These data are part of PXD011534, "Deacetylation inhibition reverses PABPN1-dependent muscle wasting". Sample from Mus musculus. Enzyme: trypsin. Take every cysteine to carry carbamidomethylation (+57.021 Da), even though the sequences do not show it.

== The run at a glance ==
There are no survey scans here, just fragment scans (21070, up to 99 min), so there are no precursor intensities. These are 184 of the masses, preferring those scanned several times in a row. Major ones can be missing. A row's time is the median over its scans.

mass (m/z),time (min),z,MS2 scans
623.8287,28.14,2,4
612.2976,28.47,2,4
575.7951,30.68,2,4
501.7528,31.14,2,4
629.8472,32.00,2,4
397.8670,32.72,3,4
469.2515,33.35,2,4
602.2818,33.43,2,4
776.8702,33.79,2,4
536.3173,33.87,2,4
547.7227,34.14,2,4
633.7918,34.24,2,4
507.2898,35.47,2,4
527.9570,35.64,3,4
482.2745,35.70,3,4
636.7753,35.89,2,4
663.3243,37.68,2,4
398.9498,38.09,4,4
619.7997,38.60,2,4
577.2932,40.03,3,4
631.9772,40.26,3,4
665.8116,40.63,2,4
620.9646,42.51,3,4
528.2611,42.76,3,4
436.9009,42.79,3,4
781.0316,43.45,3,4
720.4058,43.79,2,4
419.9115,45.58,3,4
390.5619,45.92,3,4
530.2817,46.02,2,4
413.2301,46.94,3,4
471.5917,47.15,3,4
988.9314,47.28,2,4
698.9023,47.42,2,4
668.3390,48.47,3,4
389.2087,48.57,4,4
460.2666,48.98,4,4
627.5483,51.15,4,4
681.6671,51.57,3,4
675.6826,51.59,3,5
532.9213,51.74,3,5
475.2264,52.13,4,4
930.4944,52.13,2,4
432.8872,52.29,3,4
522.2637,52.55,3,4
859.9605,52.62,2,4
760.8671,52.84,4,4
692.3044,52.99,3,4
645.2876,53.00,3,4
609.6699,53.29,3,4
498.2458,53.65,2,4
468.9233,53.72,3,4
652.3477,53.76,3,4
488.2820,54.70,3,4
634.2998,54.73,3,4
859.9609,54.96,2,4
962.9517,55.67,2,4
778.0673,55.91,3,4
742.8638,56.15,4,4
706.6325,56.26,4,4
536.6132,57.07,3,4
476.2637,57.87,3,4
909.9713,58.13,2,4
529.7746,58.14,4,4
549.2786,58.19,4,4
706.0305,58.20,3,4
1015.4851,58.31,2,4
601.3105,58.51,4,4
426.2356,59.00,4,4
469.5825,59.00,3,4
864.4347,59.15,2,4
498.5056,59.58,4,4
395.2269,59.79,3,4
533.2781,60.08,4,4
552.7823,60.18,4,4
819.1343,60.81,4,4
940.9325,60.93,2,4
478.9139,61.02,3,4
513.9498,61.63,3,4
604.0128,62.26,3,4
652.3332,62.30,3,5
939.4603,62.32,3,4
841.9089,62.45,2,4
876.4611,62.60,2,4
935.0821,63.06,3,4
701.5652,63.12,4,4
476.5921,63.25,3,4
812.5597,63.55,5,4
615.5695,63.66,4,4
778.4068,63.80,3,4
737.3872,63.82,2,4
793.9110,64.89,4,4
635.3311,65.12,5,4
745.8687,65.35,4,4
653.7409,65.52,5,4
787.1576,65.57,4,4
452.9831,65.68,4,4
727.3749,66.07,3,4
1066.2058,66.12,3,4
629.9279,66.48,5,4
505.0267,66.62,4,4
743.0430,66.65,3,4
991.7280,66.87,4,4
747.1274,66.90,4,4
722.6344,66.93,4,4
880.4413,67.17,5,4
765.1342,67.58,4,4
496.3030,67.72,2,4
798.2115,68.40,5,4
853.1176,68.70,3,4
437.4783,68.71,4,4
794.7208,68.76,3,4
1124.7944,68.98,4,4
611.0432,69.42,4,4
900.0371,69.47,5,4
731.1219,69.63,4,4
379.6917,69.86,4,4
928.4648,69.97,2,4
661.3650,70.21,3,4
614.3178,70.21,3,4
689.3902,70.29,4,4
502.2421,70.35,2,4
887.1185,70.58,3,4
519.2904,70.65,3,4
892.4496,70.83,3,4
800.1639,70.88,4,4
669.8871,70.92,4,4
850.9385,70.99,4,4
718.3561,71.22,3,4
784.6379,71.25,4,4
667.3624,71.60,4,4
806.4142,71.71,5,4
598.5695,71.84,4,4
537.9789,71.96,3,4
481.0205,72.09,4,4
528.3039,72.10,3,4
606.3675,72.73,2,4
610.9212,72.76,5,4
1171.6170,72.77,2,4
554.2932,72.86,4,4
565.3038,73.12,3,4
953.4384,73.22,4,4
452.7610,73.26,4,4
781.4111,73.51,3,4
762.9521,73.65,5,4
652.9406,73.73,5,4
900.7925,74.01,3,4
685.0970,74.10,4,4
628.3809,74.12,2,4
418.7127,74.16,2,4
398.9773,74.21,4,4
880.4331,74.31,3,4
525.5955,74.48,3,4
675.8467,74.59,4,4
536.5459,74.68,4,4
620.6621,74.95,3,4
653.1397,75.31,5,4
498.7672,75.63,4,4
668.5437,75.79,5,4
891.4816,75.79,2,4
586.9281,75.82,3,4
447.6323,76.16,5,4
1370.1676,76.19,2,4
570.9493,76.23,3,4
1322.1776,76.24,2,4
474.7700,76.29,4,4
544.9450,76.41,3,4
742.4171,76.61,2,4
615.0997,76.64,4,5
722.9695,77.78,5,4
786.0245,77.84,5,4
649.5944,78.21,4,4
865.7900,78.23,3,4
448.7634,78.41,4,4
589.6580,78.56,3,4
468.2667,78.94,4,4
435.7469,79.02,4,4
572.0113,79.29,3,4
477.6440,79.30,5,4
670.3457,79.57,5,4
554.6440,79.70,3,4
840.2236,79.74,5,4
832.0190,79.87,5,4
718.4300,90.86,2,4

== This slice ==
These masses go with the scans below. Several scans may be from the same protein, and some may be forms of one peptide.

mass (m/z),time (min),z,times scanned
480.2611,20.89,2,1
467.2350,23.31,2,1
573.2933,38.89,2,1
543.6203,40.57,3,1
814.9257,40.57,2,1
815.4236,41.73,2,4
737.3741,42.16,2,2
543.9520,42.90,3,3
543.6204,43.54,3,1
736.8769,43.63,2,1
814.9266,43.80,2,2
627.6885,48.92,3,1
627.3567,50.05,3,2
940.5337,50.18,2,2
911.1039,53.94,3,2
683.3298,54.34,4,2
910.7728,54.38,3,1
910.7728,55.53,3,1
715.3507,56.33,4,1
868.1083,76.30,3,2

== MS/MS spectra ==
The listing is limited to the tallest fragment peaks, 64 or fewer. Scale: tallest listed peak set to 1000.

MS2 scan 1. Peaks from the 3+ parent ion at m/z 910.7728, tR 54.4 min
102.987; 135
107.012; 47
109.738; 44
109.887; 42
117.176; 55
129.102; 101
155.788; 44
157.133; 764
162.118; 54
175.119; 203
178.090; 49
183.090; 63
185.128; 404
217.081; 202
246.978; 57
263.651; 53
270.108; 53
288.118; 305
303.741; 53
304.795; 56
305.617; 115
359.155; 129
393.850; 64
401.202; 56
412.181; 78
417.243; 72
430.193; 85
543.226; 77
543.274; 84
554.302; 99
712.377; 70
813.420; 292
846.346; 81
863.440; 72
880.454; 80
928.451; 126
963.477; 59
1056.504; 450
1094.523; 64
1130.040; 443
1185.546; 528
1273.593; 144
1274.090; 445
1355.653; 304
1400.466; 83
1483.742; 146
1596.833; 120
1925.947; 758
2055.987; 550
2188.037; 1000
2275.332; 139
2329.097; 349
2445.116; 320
Top hit: AITDAAMMAEELKK(ac)EQDTSAHLER (0.98)
Peak annotations: 175.119 y1 | 417.243 y3 | 554.302 y4 | 712.377 y6 | 813.420 y7 | 928.451 y8 | 1056.504 y9 | 1185.546 y10 | 1355.653 y11 | 1483.742 y12 | 1596.833 y13 | 863.440 y14(2+) | 1925.947 y16 | 963.477 y16(2+) | 2188.037 y18 | 1094.523 y18(2+) | 1130.040 y19(2+) | 2445.116 y21 | 1273.593 y22(2+) | 185.128 b2 | 401.202 b4 | 543.274 b6 | 157.133 a2 | 217.081 internal-TD | 270.108 internal-TDA-H2O | 288.118 internal-TDA | 359.155 internal-TDAA

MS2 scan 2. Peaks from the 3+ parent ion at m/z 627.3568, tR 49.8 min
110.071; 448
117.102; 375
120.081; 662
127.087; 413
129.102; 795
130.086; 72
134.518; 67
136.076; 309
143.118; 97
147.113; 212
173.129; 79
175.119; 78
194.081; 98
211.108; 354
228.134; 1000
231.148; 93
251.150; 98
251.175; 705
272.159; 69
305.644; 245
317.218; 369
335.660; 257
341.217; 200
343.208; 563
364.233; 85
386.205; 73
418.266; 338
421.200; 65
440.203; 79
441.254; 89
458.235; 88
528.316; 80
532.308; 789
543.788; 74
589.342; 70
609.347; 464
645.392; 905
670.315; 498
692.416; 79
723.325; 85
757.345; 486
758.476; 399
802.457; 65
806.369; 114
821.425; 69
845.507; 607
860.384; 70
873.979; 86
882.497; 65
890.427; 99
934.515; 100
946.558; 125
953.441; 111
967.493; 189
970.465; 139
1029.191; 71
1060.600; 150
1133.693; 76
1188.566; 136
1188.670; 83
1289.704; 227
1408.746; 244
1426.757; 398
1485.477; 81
Top hit: VQLLHTQNTSLINTK(ac)K (0.99)
Peak annotations: 147.113 y1 | 317.218 y2 | 418.266 y3 | 532.308 y4 | 645.392 y5 | 758.476 y6 | 845.507 y7 | 946.558 y8 | 1060.600 y9 | 1289.704 y11 | 1426.757 y12 | 228.134 b2 | 341.217 b3 | 934.515 b8 | 129.102 y1-H2O | 130.086 y1-NH3 | 1408.746 y12-H2O | 211.108 b2-NH3 | 802.457 b7-H2O | 251.150 internal-LH | 272.159 internal-TK(ac) | 364.233 internal-LLH | 386.205 internal-NTK(ac) | 110.071 imm H | 143.118 imm K(ac)

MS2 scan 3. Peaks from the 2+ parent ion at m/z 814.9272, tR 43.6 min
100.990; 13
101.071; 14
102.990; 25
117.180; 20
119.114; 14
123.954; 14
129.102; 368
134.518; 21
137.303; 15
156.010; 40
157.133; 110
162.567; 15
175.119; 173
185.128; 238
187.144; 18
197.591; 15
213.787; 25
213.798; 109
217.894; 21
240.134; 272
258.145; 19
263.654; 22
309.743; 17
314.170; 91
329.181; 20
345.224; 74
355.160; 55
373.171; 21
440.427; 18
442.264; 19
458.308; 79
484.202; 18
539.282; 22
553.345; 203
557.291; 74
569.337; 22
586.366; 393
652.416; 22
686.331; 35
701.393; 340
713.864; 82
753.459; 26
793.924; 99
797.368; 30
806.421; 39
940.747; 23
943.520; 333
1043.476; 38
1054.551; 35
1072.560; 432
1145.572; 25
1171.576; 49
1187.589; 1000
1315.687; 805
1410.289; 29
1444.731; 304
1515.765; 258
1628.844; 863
Top hit: IAEKDEEIDQLK(ac)R (0.99)
Peak annotations: 175.119 y1 | 345.224 y2 | 458.308 y3 | 586.366 y4 | 701.393 y5 | 943.520 y7 | 1072.560 y8 | 1187.589 y9 | 1315.687 y10 | 1444.731 y11 | 1515.765 y12 | 185.128 b2 | 314.170 b3 | 442.264 b4 | 557.291 b5 | 686.331 b6 | 569.337 y4-NH3 | 1054.551 y8-H2O | 713.864 y11-H2O(2+) | 539.282 b5-H2O | 797.368 b7-H2O | 157.133 a2 | 806.421 p-NH3(2+) | 1628.844 p | 240.134 internal-EK-H2O | 258.145 internal-EK | 329.181 internal-AEK | 355.160 internal-EKD-H2O | 373.171 internal-EKD | 101.071 imm Q

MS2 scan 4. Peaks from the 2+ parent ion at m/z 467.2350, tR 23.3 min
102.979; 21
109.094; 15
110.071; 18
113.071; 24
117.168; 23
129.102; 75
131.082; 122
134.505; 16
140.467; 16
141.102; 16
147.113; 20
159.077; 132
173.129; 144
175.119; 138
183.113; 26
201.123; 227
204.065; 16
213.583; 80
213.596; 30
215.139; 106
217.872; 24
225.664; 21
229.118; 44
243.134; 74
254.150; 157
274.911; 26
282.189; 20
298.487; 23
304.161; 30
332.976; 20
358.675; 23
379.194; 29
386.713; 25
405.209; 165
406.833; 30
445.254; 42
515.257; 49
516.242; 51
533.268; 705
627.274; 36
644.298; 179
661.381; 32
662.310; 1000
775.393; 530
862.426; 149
Top hit: ASLEQTER (0.99)
Peak annotations: 175.119 y1 | 304.161 y2 | 405.209 y3 | 533.268 y4 | 662.310 y5 | 775.393 y6 | 862.426 y7 | 159.077 b2 | 515.257 y4-H2O | 516.242 y4-NH3 | 644.298 y5-H2O | 379.194 y6-H2O(2+) | 254.150 b3-H2O | 131.082 a2 | 173.129 internal-SL-CO | 183.113 internal-SL-H2O | 201.123 internal-SL | 215.139 internal-LE-CO | 243.134 internal-LE

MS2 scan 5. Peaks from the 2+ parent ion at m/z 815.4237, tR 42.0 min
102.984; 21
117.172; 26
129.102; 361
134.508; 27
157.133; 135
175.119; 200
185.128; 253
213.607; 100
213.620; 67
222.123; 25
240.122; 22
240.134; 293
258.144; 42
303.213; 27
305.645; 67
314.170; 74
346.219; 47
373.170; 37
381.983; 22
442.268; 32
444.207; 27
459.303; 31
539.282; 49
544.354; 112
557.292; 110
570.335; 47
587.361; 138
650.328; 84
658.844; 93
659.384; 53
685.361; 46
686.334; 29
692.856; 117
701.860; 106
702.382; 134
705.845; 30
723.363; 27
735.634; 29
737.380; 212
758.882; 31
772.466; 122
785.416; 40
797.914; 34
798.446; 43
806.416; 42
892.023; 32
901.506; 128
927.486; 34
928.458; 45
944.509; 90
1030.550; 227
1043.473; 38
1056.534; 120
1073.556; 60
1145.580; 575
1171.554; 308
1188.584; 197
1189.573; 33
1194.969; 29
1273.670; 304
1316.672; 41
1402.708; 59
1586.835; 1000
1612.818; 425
Compared with scan 3, the neutral mass is about 0.99 Da heavier. The peaks in common include that scan's b2, b3, b4, b5, b6 and y1. Moved by the same mass: scan 3's y2 to 346.219, y3 to 459.303, y4 to 587.361, y5 to 702.382, y7 to 944.509.
Top hit: IAEKDEEIDQLK(carb)R (0.90)
Peak annotations: 175.119 y1 | 346.219 y2 | 459.303 y3 | 587.361 y4 | 702.382 y5 | 944.509 y7 | 1073.556 y8 | 1188.584 y9 | 1316.672 y10 | 658.844 y10(2+) | 723.363 y11(2+) | 758.882 y12(2+) | 185.128 b2 | 314.170 b3 | 442.268 b4 | 557.292 b5 | 686.334 b6 | 928.458 b8 | 1171.554 b10 | 570.335 y4-NH3 | 685.361 y5-NH3 | 798.446 y6-NH3 | 927.486 y7-NH3 | 1056.534 y8-NH3 | 650.328 y10-NH3(2+) | 539.282 b5-H2O | 157.133 a2 | 806.416 p-H2O(2+) | 373.170 internal-EKD | 444.207 internal-AEKD

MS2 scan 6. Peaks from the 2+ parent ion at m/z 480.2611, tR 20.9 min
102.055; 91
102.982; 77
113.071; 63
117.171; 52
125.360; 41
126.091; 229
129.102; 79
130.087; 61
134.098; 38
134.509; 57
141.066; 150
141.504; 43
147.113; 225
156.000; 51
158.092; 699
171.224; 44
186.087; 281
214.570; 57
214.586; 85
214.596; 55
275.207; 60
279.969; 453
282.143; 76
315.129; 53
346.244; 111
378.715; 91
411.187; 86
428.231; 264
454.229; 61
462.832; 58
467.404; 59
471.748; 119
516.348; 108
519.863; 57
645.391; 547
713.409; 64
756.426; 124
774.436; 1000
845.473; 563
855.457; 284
Top hit: NAEEK(ac)AKK (0.99)
Peak annotations: 147.113 y1 | 275.207 y2 | 346.244 y3 | 516.348 y4 | 645.391 y5 | 774.436 y6 | 845.473 y7 | 186.087 b2 | 315.129 b3 | 129.102 y1-H2O | 130.087 y1-NH3 | 756.426 y6-H2O | 378.715 y6-H2O(2+) | 158.092 a2 | 471.748 p-NH3(2+) | 102.055 imm E | 126.091 imm K(ac)-NH3

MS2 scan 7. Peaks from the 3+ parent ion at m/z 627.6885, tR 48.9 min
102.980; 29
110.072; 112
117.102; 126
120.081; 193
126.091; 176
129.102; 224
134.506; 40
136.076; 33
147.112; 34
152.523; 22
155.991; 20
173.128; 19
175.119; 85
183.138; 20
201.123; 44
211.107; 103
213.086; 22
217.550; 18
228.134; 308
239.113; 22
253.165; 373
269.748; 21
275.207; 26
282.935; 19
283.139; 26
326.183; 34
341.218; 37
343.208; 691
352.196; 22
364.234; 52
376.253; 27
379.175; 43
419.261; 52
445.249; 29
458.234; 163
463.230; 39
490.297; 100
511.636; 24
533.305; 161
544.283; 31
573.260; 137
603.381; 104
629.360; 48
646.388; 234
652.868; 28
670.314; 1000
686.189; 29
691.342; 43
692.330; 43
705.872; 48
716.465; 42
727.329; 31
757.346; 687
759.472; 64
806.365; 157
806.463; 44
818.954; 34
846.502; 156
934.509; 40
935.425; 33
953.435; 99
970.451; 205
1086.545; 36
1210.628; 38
Relative to scan 2, the neutral mass is about 1.00 Da heavier. Shared peaks include scan 2's b2, b3, b8 and y1. Moved by the same mass: that scan's y3 to 419.261, y4 to 533.305, y5 to 646.388, y6 to 759.472, y7 to 846.502.
Top hit: VQLLHTQNTSLINTK(carb)K (0.80)
Peak annotations: 147.112 y1 | 419.261 y3 | 533.305 y4 | 646.388 y5 | 759.472 y6 | 846.502 y7 | 228.134 b2 | 341.218 b3 | 934.509 b8 | 129.102 y1-H2O | 629.360 y5-NH3 | 705.872 y12-NH3(2+) | 818.954 y14-NH3(2+) | 211.107 b2-NH3 | 352.196 internal-LHT | 364.234 internal-LLH | 110.072 imm H

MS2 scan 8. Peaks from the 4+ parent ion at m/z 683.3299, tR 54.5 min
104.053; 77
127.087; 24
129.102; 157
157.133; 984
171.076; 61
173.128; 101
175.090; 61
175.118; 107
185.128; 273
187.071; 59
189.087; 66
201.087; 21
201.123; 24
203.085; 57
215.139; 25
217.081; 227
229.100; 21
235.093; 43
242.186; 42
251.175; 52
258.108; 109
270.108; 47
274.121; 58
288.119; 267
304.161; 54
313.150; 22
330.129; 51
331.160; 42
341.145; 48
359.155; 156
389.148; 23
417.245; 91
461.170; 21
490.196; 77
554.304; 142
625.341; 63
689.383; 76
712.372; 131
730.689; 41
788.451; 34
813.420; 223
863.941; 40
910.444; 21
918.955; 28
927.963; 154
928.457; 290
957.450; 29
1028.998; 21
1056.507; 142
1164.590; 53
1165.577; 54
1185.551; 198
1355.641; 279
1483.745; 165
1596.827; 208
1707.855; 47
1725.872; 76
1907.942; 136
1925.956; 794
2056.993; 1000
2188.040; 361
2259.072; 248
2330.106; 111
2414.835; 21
Same neutral mass as scan 1, in a different charge state and at about the same time. Shared peaks include scan 1's y6, y7, y9, y10, y12, y13, y16 and y18.
Top hit: AITDAAMMAEELKK(ac)EQDTSAHLER (0.80); AITDAAMMAEELK(ac)KEQDTSAHLER (0.15)
Peak annotations for the leading candidate: 175.118 y1 | 304.161 y2 | 417.245 y3 | 554.304 y4 | 625.341 y5 | 712.372 y6 | 813.420 y7 | 1056.507 y9 | 1185.551 y10 | 1483.745 y12 | 1596.827 y13 | 1725.872 y14 | 927.963 y15(2+) | 1925.956 y16 | 2056.993 y17 | 1028.998 y17(2+) | 2188.040 y18 | 2259.072 y19 | 2330.106 y20 | 185.128 b2 | 910.444 y8-H2O | 1707.855 y14-H2O | 918.955 y15-H2O(2+) | 1907.942 y16-H2O | 157.133 a2 | 171.076 internal-TS-H2O | 175.090 internal-AM-CO | 187.071 internal-DA | 189.087 internal-TS | 201.087 internal-AE | 203.085 internal-AM | 215.139 internal-IT | 217.081 internal-TD | 242.186 internal-LK | 258.108 internal-EQ | 270.108 internal-TDA-H2O | 274.121 internal-AAM | 288.119 internal-TDA | 330.129 internal-AEE | 359.155 internal-TDAA | 389.148 internal-DAAM | 461.170 internal-MAEE | 104.053 imm M

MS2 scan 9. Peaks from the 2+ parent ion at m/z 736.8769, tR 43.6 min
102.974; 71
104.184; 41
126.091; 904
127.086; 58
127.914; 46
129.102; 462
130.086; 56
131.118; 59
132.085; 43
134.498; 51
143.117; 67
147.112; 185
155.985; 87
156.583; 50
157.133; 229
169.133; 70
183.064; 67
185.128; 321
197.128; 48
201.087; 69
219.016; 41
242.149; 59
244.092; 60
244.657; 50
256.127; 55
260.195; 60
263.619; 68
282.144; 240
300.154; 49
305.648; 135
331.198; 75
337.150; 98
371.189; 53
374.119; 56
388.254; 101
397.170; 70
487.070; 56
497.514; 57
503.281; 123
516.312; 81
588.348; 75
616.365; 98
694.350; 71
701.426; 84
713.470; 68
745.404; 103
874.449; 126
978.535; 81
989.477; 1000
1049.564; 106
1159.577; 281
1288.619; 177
Against scan 3, the neutral mass is about 156.10 Da lighter. The peaks in common include that scan's b2. Shifted by that mass: scan 3's y10 to 1159.577 (y9 here), y11 to 1288.619 (y10 here).
Top hit: IAEK(ac)DEEIDQLK (0.99)
Peak annotations: 147.112 y1 | 260.195 y2 | 388.254 y3 | 503.281 y4 | 616.365 y5 | 745.404 y6 | 874.449 y7 | 989.477 y8 | 1159.577 y9 | 1288.619 y10 | 185.128 b2 | 129.102 y1-H2O | 130.086 y1-NH3 | 157.133 a2 | 201.087 internal-AE | 242.149 internal-QL | 244.092 internal-DQ | 282.144 internal-EK(ac)-H2O | 300.154 internal-EK(ac) | 371.189 internal-AEK(ac) | 374.119 internal-DEE | 126.091 imm K(ac)-NH3 | 143.117 imm K(ac)

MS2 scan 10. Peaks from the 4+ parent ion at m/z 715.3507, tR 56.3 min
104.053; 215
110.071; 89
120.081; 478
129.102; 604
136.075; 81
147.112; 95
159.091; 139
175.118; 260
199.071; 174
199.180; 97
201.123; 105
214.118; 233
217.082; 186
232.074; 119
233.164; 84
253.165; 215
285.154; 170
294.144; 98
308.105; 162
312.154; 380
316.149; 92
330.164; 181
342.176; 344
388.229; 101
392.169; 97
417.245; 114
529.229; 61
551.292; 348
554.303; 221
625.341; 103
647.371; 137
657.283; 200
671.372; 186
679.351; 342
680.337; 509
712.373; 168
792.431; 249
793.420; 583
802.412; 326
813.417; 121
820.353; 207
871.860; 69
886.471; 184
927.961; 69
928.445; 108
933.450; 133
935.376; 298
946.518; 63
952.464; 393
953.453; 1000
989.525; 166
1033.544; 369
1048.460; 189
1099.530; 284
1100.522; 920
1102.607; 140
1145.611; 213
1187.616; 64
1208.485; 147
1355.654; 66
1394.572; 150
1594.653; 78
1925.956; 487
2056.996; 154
Against scan 1, the neutral mass is about 128.08 Da heavier. The peaks in common include scan 1's y1, y3, y4, y6, y7, y8, y11 and y16.
Top hit: KAITDAAMMAEELKK(ac)EQDTSAHLER (0.85); KAITDAAMMAEELK(ac)KEQDTSAHLER (0.05)
Peak annotations for the leading candidate: 175.118 y1 | 417.245 y3 | 554.303 y4 | 625.341 y5 | 712.373 y6 | 813.417 y7 | 928.445 y8 | 1355.654 y11 | 927.961 y15(2+) | 1925.956 y16 | 2056.996 y17 | 671.372 b7 | 802.412 b8 | 933.450 b9 | 104.053 imm M | 110.071 imm H

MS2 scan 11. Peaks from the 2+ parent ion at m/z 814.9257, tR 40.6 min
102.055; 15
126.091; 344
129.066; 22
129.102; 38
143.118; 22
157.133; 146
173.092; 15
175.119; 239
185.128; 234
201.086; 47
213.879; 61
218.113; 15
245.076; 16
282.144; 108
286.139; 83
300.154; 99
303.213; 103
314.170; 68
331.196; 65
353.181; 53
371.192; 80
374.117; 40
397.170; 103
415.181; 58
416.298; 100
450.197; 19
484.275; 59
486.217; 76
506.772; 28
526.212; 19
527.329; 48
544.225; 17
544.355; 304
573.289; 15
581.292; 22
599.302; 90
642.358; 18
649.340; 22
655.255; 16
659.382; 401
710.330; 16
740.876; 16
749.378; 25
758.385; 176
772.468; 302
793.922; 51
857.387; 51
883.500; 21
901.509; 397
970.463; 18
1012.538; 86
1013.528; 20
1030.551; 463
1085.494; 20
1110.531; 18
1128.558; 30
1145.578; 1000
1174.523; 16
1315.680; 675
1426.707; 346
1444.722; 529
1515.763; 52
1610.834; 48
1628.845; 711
Same precursor as scan 3, but 3 min earlier. A modification may sit on another residue here, which would move the fragments between the two sites. Recurring here: scan 3's b2, b3, y1, y10, y11 and y12.
Top hit: IAEK(ac)DEEIDQLKR (0.99)
Peak annotations: 175.119 y1 | 303.213 y2 | 416.298 y3 | 544.355 y4 | 659.382 y5 | 772.468 y6 | 901.509 y7 | 1030.551 y8 | 1145.578 y9 | 573.289 y9(2+) | 1315.680 y10 | 1444.722 y11 | 1515.763 y12 | 758.385 y12(2+) | 185.128 b2 | 314.170 b3 | 484.275 b4 | 599.302 b5 | 857.387 b7 | 970.463 b8 | 1085.494 b9 | 527.329 y4-NH3 | 642.358 y5-NH3 | 883.500 y7-H2O | 1012.538 y8-H2O | 1013.528 y8-NH3 | 506.772 y8-H2O(2+) | 1128.558 y9-NH3 | 649.340 y10-H2O(2+) | 1426.707 y11-H2O | 749.378 y12-H2O(2+) | 581.292 b5-H2O | 710.330 b6-H2O | 157.133 a2 | 1628.845 p | 173.092 internal-AE-CO | 201.086 internal-AE | 245.076 internal-DE | 282.144 internal-EK(ac)-H2O | 286.139 internal-K(ac)D | 300.154 internal-EK(ac) | 353.181 internal-AEK(ac)-H2O | 371.192 internal-AEK(ac) | 374.117 internal-DEE | 397.170 internal-EK(ac)D-H2O | 415.181 internal-EK(ac)D | 486.217 internal-AEK(ac)D | 544.225 internal-EK(ac)DE | 102.055 imm E | 126.091 imm K(ac)-NH3 | 143.118 imm K(ac)

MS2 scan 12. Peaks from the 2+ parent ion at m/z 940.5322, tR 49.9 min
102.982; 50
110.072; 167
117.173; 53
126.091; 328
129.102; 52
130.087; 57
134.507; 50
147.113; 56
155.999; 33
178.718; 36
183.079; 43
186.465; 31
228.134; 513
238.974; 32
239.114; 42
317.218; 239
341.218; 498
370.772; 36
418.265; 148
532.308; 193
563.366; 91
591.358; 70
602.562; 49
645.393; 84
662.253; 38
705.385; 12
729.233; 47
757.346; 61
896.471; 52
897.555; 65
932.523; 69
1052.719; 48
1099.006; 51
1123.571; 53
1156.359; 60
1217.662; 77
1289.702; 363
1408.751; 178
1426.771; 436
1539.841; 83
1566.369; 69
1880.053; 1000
The same neutral mass as scan 2, in a different charge state and at about the same time. Recurring here: scan 2's b3, y1, y2, y3, y4, y5, y11 and y12.
Top hit: VQLLHTQNTSLINTK(ac)K (0.99)
Peak annotations: 147.113 y1 | 317.218 y2 | 418.265 y3 | 532.308 y4 | 645.393 y5 | 1289.702 y11 | 1426.771 y12 | 1539.841 y13 | 228.134 b2 | 341.218 b3 | 591.358 b5 | 129.102 y1-H2O | 130.087 y1-NH3 | 1408.751 y12-H2O | 1217.662 b11-H2O | 563.366 a5 | 1880.053 p | 239.114 internal-HT | 110.072 imm H | 126.091 imm K(ac)-NH3

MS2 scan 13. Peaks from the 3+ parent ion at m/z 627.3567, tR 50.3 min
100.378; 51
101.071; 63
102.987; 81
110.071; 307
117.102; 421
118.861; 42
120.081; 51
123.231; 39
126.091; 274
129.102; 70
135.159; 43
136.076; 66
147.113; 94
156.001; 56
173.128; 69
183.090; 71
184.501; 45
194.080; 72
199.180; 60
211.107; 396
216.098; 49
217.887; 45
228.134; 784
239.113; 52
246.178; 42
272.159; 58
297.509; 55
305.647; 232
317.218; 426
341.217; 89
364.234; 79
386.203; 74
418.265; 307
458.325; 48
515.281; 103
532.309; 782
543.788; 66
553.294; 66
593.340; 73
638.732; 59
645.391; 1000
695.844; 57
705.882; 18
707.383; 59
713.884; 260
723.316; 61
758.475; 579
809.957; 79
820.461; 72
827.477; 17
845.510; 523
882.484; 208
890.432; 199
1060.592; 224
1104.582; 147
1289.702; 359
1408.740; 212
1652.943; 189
Same precursor as scan 2 and at about the same time. The peaks in common include that scan's y2, y3, y4, y5, y6, y7, y9 and y11.
Top hit: VQLLHTQNTSLINTK(ac)K (0.99)
Peak annotations: 147.113 y1 | 317.218 y2 | 418.265 y3 | 532.309 y4 | 645.391 y5 | 758.475 y6 | 845.510 y7 | 1060.592 y9 | 1289.702 y11 | 713.884 y12(2+) | 1652.943 y14 | 228.134 b2 | 341.217 b3 | 820.461 b7 | 129.102 y1-H2O | 515.281 y4-NH3 | 1408.740 y12-H2O | 882.484 y15-NH3(2+) | 211.107 b2-NH3 | 1104.582 b10-H2O | 216.098 internal-NT | 239.113 internal-HT | 272.159 internal-TK(ac) | 364.234 internal-LLH | 386.203 internal-NTK(ac) | 101.071 imm Q | 110.071 imm H | 126.091 imm K(ac)-NH3

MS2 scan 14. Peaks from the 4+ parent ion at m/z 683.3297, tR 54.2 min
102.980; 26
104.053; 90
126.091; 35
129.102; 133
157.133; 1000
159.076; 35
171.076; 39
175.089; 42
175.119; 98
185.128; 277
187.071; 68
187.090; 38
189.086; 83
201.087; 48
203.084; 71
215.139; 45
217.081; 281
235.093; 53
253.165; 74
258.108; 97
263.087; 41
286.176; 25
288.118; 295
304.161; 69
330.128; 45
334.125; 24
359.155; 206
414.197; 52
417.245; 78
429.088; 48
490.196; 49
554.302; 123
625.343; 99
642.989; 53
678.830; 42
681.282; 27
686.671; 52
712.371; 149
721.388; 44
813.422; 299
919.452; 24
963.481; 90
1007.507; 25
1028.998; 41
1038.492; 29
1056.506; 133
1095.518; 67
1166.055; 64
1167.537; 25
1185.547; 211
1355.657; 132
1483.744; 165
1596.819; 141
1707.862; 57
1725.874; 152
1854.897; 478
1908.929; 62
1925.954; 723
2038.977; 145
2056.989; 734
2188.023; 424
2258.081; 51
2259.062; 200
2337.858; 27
Same neutral mass as scan 1, at another charge and at about the same time. The peaks in common include scan 1's y9, y10, y11, y12, y13, y16, y16(2+) and y18.
Top hit: AITDAAMMAEELKK(ac)EQDTSAHLER (0.90); AITDAAMMAEELK(ac)KEQDTSAHLER (0.05)
Peak annotations for the leading candidate: 175.119 y1 | 304.161 y2 | 417.245 y3 | 554.302 y4 | 625.343 y5 | 712.371 y6 | 813.422 y7 | 1056.506 y9 | 1185.547 y10 | 1355.657 y11 | 1483.744 y12 | 1596.819 y13 | 1725.874 y14 | 1854.897 y15 | 1925.954 y16 | 963.481 y16(2+) | 2056.989 y17 | 1028.998 y17(2+) | 2188.023 y18 | 2259.062 y19 | 185.128 b2 | 286.176 b3 | 1038.492 y9-H2O | 1167.537 y10-H2O | 1707.862 y14-H2O | 919.452 y15-NH3(2+) | 1908.929 y16-NH3 | 2038.977 y17-H2O | 157.133 a2 | 678.830 p-H2O(4+) | 159.076 internal-SA | 171.076 internal-TS-H2O | 175.089 internal-AM-CO | 187.071 internal-DA | 189.086 internal-TS | 201.087 internal-AE | 203.084 internal-AM | 215.139 internal-IT | 217.081 internal-TD | 235.093 internal-MM-CO | 258.108 internal-EQ | 263.087 internal-MM | 288.118 internal-TDA | 330.128 internal-AEE | 334.125 internal-AMM | 359.155 internal-TDAA | 104.053 imm M | 126.091 imm K(ac)-NH3

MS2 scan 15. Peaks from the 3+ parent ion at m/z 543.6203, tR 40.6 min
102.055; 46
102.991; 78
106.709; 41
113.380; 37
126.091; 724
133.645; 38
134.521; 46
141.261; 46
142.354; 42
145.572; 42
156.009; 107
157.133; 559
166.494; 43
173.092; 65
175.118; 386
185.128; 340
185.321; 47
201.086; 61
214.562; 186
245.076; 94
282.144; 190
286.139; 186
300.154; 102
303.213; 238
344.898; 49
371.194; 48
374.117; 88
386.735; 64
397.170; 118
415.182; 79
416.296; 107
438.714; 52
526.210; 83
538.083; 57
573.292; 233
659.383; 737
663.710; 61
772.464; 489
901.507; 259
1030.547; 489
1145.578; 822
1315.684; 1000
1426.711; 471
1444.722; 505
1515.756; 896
The same neutral mass as scan 3, in a different charge state, but 3 min earlier. A modification may sit on another residue here, which would move the fragments between the two sites. The peaks in common include that scan's b2, y1, y10, y11 and y12.
Top hit: IAEK(ac)DEEIDQLKR (0.99)
Peak annotations: 175.118 y1 | 303.213 y2 | 416.296 y3 | 659.383 y5 | 772.464 y6 | 386.735 y6(2+) | 901.507 y7 | 1030.547 y8 | 1145.578 y9 | 573.292 y9(2+) | 1315.684 y10 | 1444.722 y11 | 1515.756 y12 | 185.128 b2 | 300.154 b5(2+) | 1426.711 y11-H2O | 157.133 a2 | 173.092 internal-AE-CO | 201.086 internal-AE | 245.076 internal-DE | 286.139 internal-K(ac)D | 371.194 internal-AEK(ac) | 374.117 internal-DEE | 397.170 internal-EK(ac)D-H2O | 415.182 internal-EK(ac)D | 102.055 imm E | 126.091 imm K(ac)-NH3

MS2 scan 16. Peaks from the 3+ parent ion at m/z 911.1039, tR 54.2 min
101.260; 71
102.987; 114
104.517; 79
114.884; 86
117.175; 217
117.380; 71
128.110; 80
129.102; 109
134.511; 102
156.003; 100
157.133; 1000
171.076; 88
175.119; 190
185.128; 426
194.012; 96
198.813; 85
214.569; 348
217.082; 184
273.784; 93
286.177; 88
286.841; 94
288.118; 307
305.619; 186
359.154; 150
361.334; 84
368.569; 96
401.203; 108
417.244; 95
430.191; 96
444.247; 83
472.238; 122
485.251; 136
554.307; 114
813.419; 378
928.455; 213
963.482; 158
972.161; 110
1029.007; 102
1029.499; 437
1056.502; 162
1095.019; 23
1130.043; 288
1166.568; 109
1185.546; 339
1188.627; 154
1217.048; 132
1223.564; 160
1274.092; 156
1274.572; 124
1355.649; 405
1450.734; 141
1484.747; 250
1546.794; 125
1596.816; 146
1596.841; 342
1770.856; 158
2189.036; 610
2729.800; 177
Top hit: AITDAAMMAEELK(carb)KEQDTSAHLER (0.50); AITDAAMMAEELKK(carb)EQDTSAHLER (0.40)
Peak annotations for the leading candidate: 175.119 y1 | 417.244 y3 | 554.307 y4 | 813.419 y7 | 928.455 y8 | 1056.502 y9 | 1185.546 y10 | 1484.747 y12 | 1029.499 y17(2+) | 2189.036 y18 | 1095.019 y18(2+) | 1223.564 y21(2+) | 1274.092 y22(2+) | 185.128 b2 | 286.177 b3 | 401.203 b4 | 472.238 b5 | 157.133 a2 | 444.247 a5 | 217.082 internal-TD | 288.118 internal-TDA | 359.154 internal-TDAA

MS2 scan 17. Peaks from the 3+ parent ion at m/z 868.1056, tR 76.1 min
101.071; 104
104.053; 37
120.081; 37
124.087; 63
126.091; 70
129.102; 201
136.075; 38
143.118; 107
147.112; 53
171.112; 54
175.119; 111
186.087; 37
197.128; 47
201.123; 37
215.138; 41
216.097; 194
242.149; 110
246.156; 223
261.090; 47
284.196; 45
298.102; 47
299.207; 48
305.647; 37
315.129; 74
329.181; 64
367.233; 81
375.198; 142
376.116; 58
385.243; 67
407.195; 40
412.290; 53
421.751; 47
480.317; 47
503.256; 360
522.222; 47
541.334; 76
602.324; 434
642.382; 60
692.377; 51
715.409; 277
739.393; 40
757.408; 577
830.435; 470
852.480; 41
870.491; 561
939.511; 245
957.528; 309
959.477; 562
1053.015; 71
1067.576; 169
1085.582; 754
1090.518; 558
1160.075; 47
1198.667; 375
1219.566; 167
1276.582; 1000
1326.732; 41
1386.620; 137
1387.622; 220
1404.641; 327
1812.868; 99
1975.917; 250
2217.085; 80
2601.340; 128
Top hit: KK(ac)LETDISQIQGEMEDIVQEAR (0.95)
Peak annotations: 175.119 y1 | 246.156 y2 | 375.198 y3 | 503.256 y4 | 602.324 y5 | 715.409 y6 | 830.435 y7 | 959.477 y8 | 1090.518 y9 | 1219.566 y10 | 1276.582 y11 | 1404.641 y12 | 299.207 b2 | 412.290 b3 | 541.334 b4 | 642.382 b5 | 757.408 b6 | 870.491 b7 | 957.528 b8 | 1085.582 b9 | 1198.667 b10 | 1326.732 b11 | 692.377 b12(2+) | 1386.620 y12-H2O | 1387.622 y12-NH3 | 739.393 b6-H2O | 852.480 b7-H2O | 939.511 b8-H2O | 1067.576 b9-H2O | 186.087 internal-QG | 201.123 internal-IS | 216.097 internal-SQ | 242.149 internal-QI | 261.090 internal-EM | 284.196 internal-K(ac)L | 315.129 internal-QGE | 329.181 internal-ISQ | 376.116 internal-MED | 101.071 imm Q | 104.053 imm M | 126.091 imm K(ac)-NH3 | 143.118 imm K(ac)

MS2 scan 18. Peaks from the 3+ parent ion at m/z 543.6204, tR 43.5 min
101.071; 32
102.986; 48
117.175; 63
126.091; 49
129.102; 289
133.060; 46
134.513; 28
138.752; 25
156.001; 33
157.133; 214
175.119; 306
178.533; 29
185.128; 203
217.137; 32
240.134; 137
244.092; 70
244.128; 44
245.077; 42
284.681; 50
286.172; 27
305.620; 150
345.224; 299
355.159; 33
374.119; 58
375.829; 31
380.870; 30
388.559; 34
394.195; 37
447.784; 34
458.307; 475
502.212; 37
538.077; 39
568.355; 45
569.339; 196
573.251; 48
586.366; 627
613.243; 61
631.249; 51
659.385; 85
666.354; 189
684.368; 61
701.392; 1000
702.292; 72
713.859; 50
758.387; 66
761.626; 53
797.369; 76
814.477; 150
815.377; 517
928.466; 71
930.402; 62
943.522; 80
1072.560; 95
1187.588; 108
Same neutral mass as scan 3, in a different charge state and at about the same time. Recurring here: that scan's y1, y2, y3, y4, y5, y7, y8 and y9.
Top hit: IAEKDEEIDQLK(ac)R (0.99)
Peak annotations: 175.119 y1 | 345.224 y2 | 458.307 y3 | 586.366 y4 | 701.392 y5 | 814.477 y6 | 943.522 y7 | 1072.560 y8 | 1187.588 y9 | 758.387 y12(2+) | 185.128 b2 | 815.377 b7 | 928.466 b8 | 568.355 y4-H2O | 569.339 y4-NH3 | 684.368 y5-NH3 | 713.859 y11-H2O(2+) | 797.369 b7-H2O | 157.133 a2 | 286.172 a3 | 244.092 internal-DQ | 244.128 internal-KD | 245.077 internal-DE | 374.119 internal-DEE | 502.212 internal-EKDE | 101.071 imm Q | 126.091 imm K(ac)-NH3

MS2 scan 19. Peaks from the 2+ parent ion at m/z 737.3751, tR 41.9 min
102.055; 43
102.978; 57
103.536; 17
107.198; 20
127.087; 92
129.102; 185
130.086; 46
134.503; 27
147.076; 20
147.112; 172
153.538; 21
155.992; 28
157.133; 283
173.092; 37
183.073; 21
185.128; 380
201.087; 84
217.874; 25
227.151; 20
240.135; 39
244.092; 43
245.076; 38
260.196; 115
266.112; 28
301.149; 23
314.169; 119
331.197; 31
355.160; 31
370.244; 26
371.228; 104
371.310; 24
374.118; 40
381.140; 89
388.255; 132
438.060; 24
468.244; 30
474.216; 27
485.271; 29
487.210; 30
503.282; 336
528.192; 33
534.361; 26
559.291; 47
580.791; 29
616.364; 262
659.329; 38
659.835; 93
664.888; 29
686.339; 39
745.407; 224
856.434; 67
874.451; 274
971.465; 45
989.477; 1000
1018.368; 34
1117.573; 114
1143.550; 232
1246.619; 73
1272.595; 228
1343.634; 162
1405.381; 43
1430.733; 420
Compared with scan 5, this peptide measures about 156.10 Da lighter. The peaks in common include scan 5's b2 and b3. Shifted by that mass, divided by the ion's charge: that scan's y10(2+) to 580.791 (y9(2+) here).
Top hit: IAEK(carb)DEEIDQLK (0.90)
Peak annotations: 147.112 y1 | 260.196 y2 | 388.255 y3 | 503.282 y4 | 616.364 y5 | 745.407 y6 | 874.451 y7 | 989.477 y8 | 580.791 y9(2+) | 185.128 b2 | 314.169 b3 | 485.271 b4 | 971.465 b8 | 129.102 y1-H2O | 130.086 y1-NH3 | 370.244 y3-H2O | 371.228 y3-NH3 | 856.434 y7-H2O | 1143.550 y9-NH3 | 1272.595 y10-NH3 | 1343.634 y11-NH3 | 468.244 b4-NH3 | 157.133 a2 | 173.092 internal-AE-CO | 201.087 internal-AE | 244.092 internal-DQ | 245.076 internal-DE | 301.149 internal-EK(carb) | 374.118 internal-DEE | 487.210 internal-AEK(carb)D | 102.055 imm E

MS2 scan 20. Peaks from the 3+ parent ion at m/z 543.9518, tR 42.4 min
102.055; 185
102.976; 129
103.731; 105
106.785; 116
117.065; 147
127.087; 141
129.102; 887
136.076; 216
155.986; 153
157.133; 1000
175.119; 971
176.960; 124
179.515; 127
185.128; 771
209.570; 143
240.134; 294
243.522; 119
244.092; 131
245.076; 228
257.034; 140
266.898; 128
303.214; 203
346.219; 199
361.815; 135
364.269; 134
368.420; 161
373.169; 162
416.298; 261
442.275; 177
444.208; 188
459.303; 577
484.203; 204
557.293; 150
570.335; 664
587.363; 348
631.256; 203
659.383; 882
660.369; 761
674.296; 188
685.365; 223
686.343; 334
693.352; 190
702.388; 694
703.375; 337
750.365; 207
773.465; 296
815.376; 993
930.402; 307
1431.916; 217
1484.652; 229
Same neutral mass as scan 5, at another charge and at about the same time. Shared peaks include scan 5's b2, b5, y1, y2, y3, y4 and y5.
Top hit: IAEKDEEIDQLK(carb)R (0.90)
Peak annotations: 175.119 y1 | 346.219 y2 | 459.303 y3 | 587.363 y4 | 702.388 y5 | 185.128 b2 | 557.293 b5 | 815.376 b7 | 442.275 y3-NH3 | 570.335 y4-NH3 | 685.365 y5-NH3 | 750.365 y12-NH3(2+) | 157.133 a2 | 244.092 internal-DQ | 245.076 internal-DE | 373.169 internal-EKD | 444.208 internal-AEKD | 102.055 imm E

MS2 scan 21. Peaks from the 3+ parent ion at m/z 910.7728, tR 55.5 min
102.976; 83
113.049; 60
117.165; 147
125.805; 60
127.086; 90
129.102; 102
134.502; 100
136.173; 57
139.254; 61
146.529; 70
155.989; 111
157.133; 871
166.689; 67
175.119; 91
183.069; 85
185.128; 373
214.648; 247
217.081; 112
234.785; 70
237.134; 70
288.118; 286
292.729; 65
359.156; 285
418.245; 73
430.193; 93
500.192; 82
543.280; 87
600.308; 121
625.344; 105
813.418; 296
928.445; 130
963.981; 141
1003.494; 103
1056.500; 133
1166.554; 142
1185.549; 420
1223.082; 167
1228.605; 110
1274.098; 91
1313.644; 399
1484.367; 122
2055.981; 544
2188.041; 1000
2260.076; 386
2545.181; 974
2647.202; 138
Same precursor as scan 1. A modification may sit on another residue here, which would move the fragments between the two sites. Shared peaks include scan 1's b2, b6, y1, y7, y8, y9, y10 and y18.
Top hit: AITDAAMMAEELK(ac)KEQDTSAHLER (0.90)
Peak annotations: 175.119 y1 | 625.344 y5 | 813.418 y7 | 928.445 y8 | 1056.500 y9 | 1185.549 y10 | 1313.644 y11 | 2188.041 y18 | 1223.082 y21(2+) | 185.128 b2 | 543.280 b6 | 157.133 a2 | 217.081 internal-TD | 288.118 internal-TDA | 359.156 internal-TDAA

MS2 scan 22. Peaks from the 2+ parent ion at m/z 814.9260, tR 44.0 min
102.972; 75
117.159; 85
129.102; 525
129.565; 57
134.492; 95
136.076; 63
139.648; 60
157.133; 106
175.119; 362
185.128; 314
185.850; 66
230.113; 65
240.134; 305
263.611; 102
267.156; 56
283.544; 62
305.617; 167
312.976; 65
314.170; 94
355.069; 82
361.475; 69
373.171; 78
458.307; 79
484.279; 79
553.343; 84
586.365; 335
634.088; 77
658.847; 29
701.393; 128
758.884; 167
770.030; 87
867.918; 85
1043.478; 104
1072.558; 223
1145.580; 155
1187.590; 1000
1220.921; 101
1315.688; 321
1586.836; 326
Same precursor as scan 11, but 3 min later. A modification may sit on another residue here, which would move the fragments between the two sites. Shared peaks include that scan's b2, b3, y1 and y10.
Top hit: IAEKDEEIDQLK(ac)R (0.99)
Peak annotations: 175.119 y1 | 458.307 y3 | 586.365 y4 | 701.393 y5 | 1072.558 y8 | 1187.590 y9 | 1315.688 y10 | 185.128 b2 | 314.170 b3 | 1043.478 b9 | 157.133 a2 | 373.171 internal-EKD

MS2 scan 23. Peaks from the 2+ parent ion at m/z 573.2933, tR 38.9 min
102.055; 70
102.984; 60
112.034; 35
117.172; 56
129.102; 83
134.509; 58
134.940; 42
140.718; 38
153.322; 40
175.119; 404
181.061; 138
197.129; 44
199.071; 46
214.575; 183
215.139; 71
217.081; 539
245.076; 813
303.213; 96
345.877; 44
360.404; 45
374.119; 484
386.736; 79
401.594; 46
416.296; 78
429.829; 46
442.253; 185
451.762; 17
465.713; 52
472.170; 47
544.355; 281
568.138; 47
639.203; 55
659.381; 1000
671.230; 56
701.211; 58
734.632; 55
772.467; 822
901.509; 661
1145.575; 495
Against scan 11, this peptide measures about 483.26 Da lighter. The peaks in common include that scan's y1, y2, y3, y4, y5, y6 and y7. Moved by the same mass: scan 11's b7 to 374.119 (b3 here).
Top hit: DEEIDQLKR (0.99)
Peak annotations: 175.119 y1 | 303.213 y2 | 416.296 y3 | 544.355 y4 | 659.381 y5 | 772.467 y6 | 386.736 y6(2+) | 901.509 y7 | 245.076 b2 | 374.119 b3 | 442.253 y7-H2O(2+) | 217.081 a2 | 1145.575 p | 102.055 imm E

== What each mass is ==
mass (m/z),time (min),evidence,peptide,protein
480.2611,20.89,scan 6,NAEEK(ac)AKK,Myh4 (or a close relative)
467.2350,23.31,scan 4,ASLEQTER,Myh4
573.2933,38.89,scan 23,DEEIDQLKR,Myh4 (or a close relative)
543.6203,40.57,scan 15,IAEK(ac)DEEIDQLKR,Myh4 (or a close relative)
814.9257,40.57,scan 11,IAEK(ac)DEEIDQLKR,Myh4 (or a close relative)
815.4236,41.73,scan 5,IAEKDEEIDQLK(carb)R,Myh4 (or a close relative)
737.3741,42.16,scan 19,IAEK(carb)DEEIDQLK,Myh4 (or a close relative)
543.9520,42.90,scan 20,IAEKDEEIDQLK(carb)R,Myh4 (or a close relative)
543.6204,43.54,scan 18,IAEKDEEIDQLK(ac)R,Myh4 (or a close relative)
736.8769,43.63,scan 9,IAEK(ac)DEEIDQLK,Myh4 (or a close relative)
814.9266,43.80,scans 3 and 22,IAEKDEEIDQLK(ac)R,Myh4 (or a close relative)
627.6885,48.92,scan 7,VQLLHTQNTSLINTK(carb)K (uncertain),"Myh4 (or a close relative), if the peptide is right"
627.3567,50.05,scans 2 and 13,VQLLHTQNTSLINTK(ac)K,Myh4 (or a close relative)
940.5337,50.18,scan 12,VQLLHTQNTSLINTK(ac)K,Myh4 (or a close relative)
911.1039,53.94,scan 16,AITDAAMMAEELK(carb)KEQDTSAHLER (site uncertain),Myh4 (or a close relative)
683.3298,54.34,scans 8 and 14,AITDAAMMAEELKK(ac)EQDTSAHLER (site uncertain),Myh4 (or a close relative)
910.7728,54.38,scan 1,AITDAAMMAEELKK(ac)EQDTSAHLER,Myh4 (or a close relative)
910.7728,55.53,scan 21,AITDAAMMAEELK(ac)KEQDTSAHLER,Myh4 (or a close relative)
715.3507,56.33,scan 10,KAITDAAMMAEELKK(ac)EQDTSAHLER (site uncertain),Myh4 (or a close relative)
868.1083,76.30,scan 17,KK(ac)LETDISQIQGEMEDIVQEAR,Myh4 (or a close relative)

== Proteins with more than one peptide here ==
- Scans 1, 2, 3, 4, 5, 6, 8, 9, 10, 11, 12, 13, 14, 15, 16, 17, 18, 19, 20, 21, 22 and 23: 9 peptides of Myosin-4 (Myh4, Q5SX39). These scans cover residues 1580-1592, 1694-1701 and 1717-1785 of its 1939 residues. 8 of the peptides could also come from a close relative. Scan 7 may belong here too.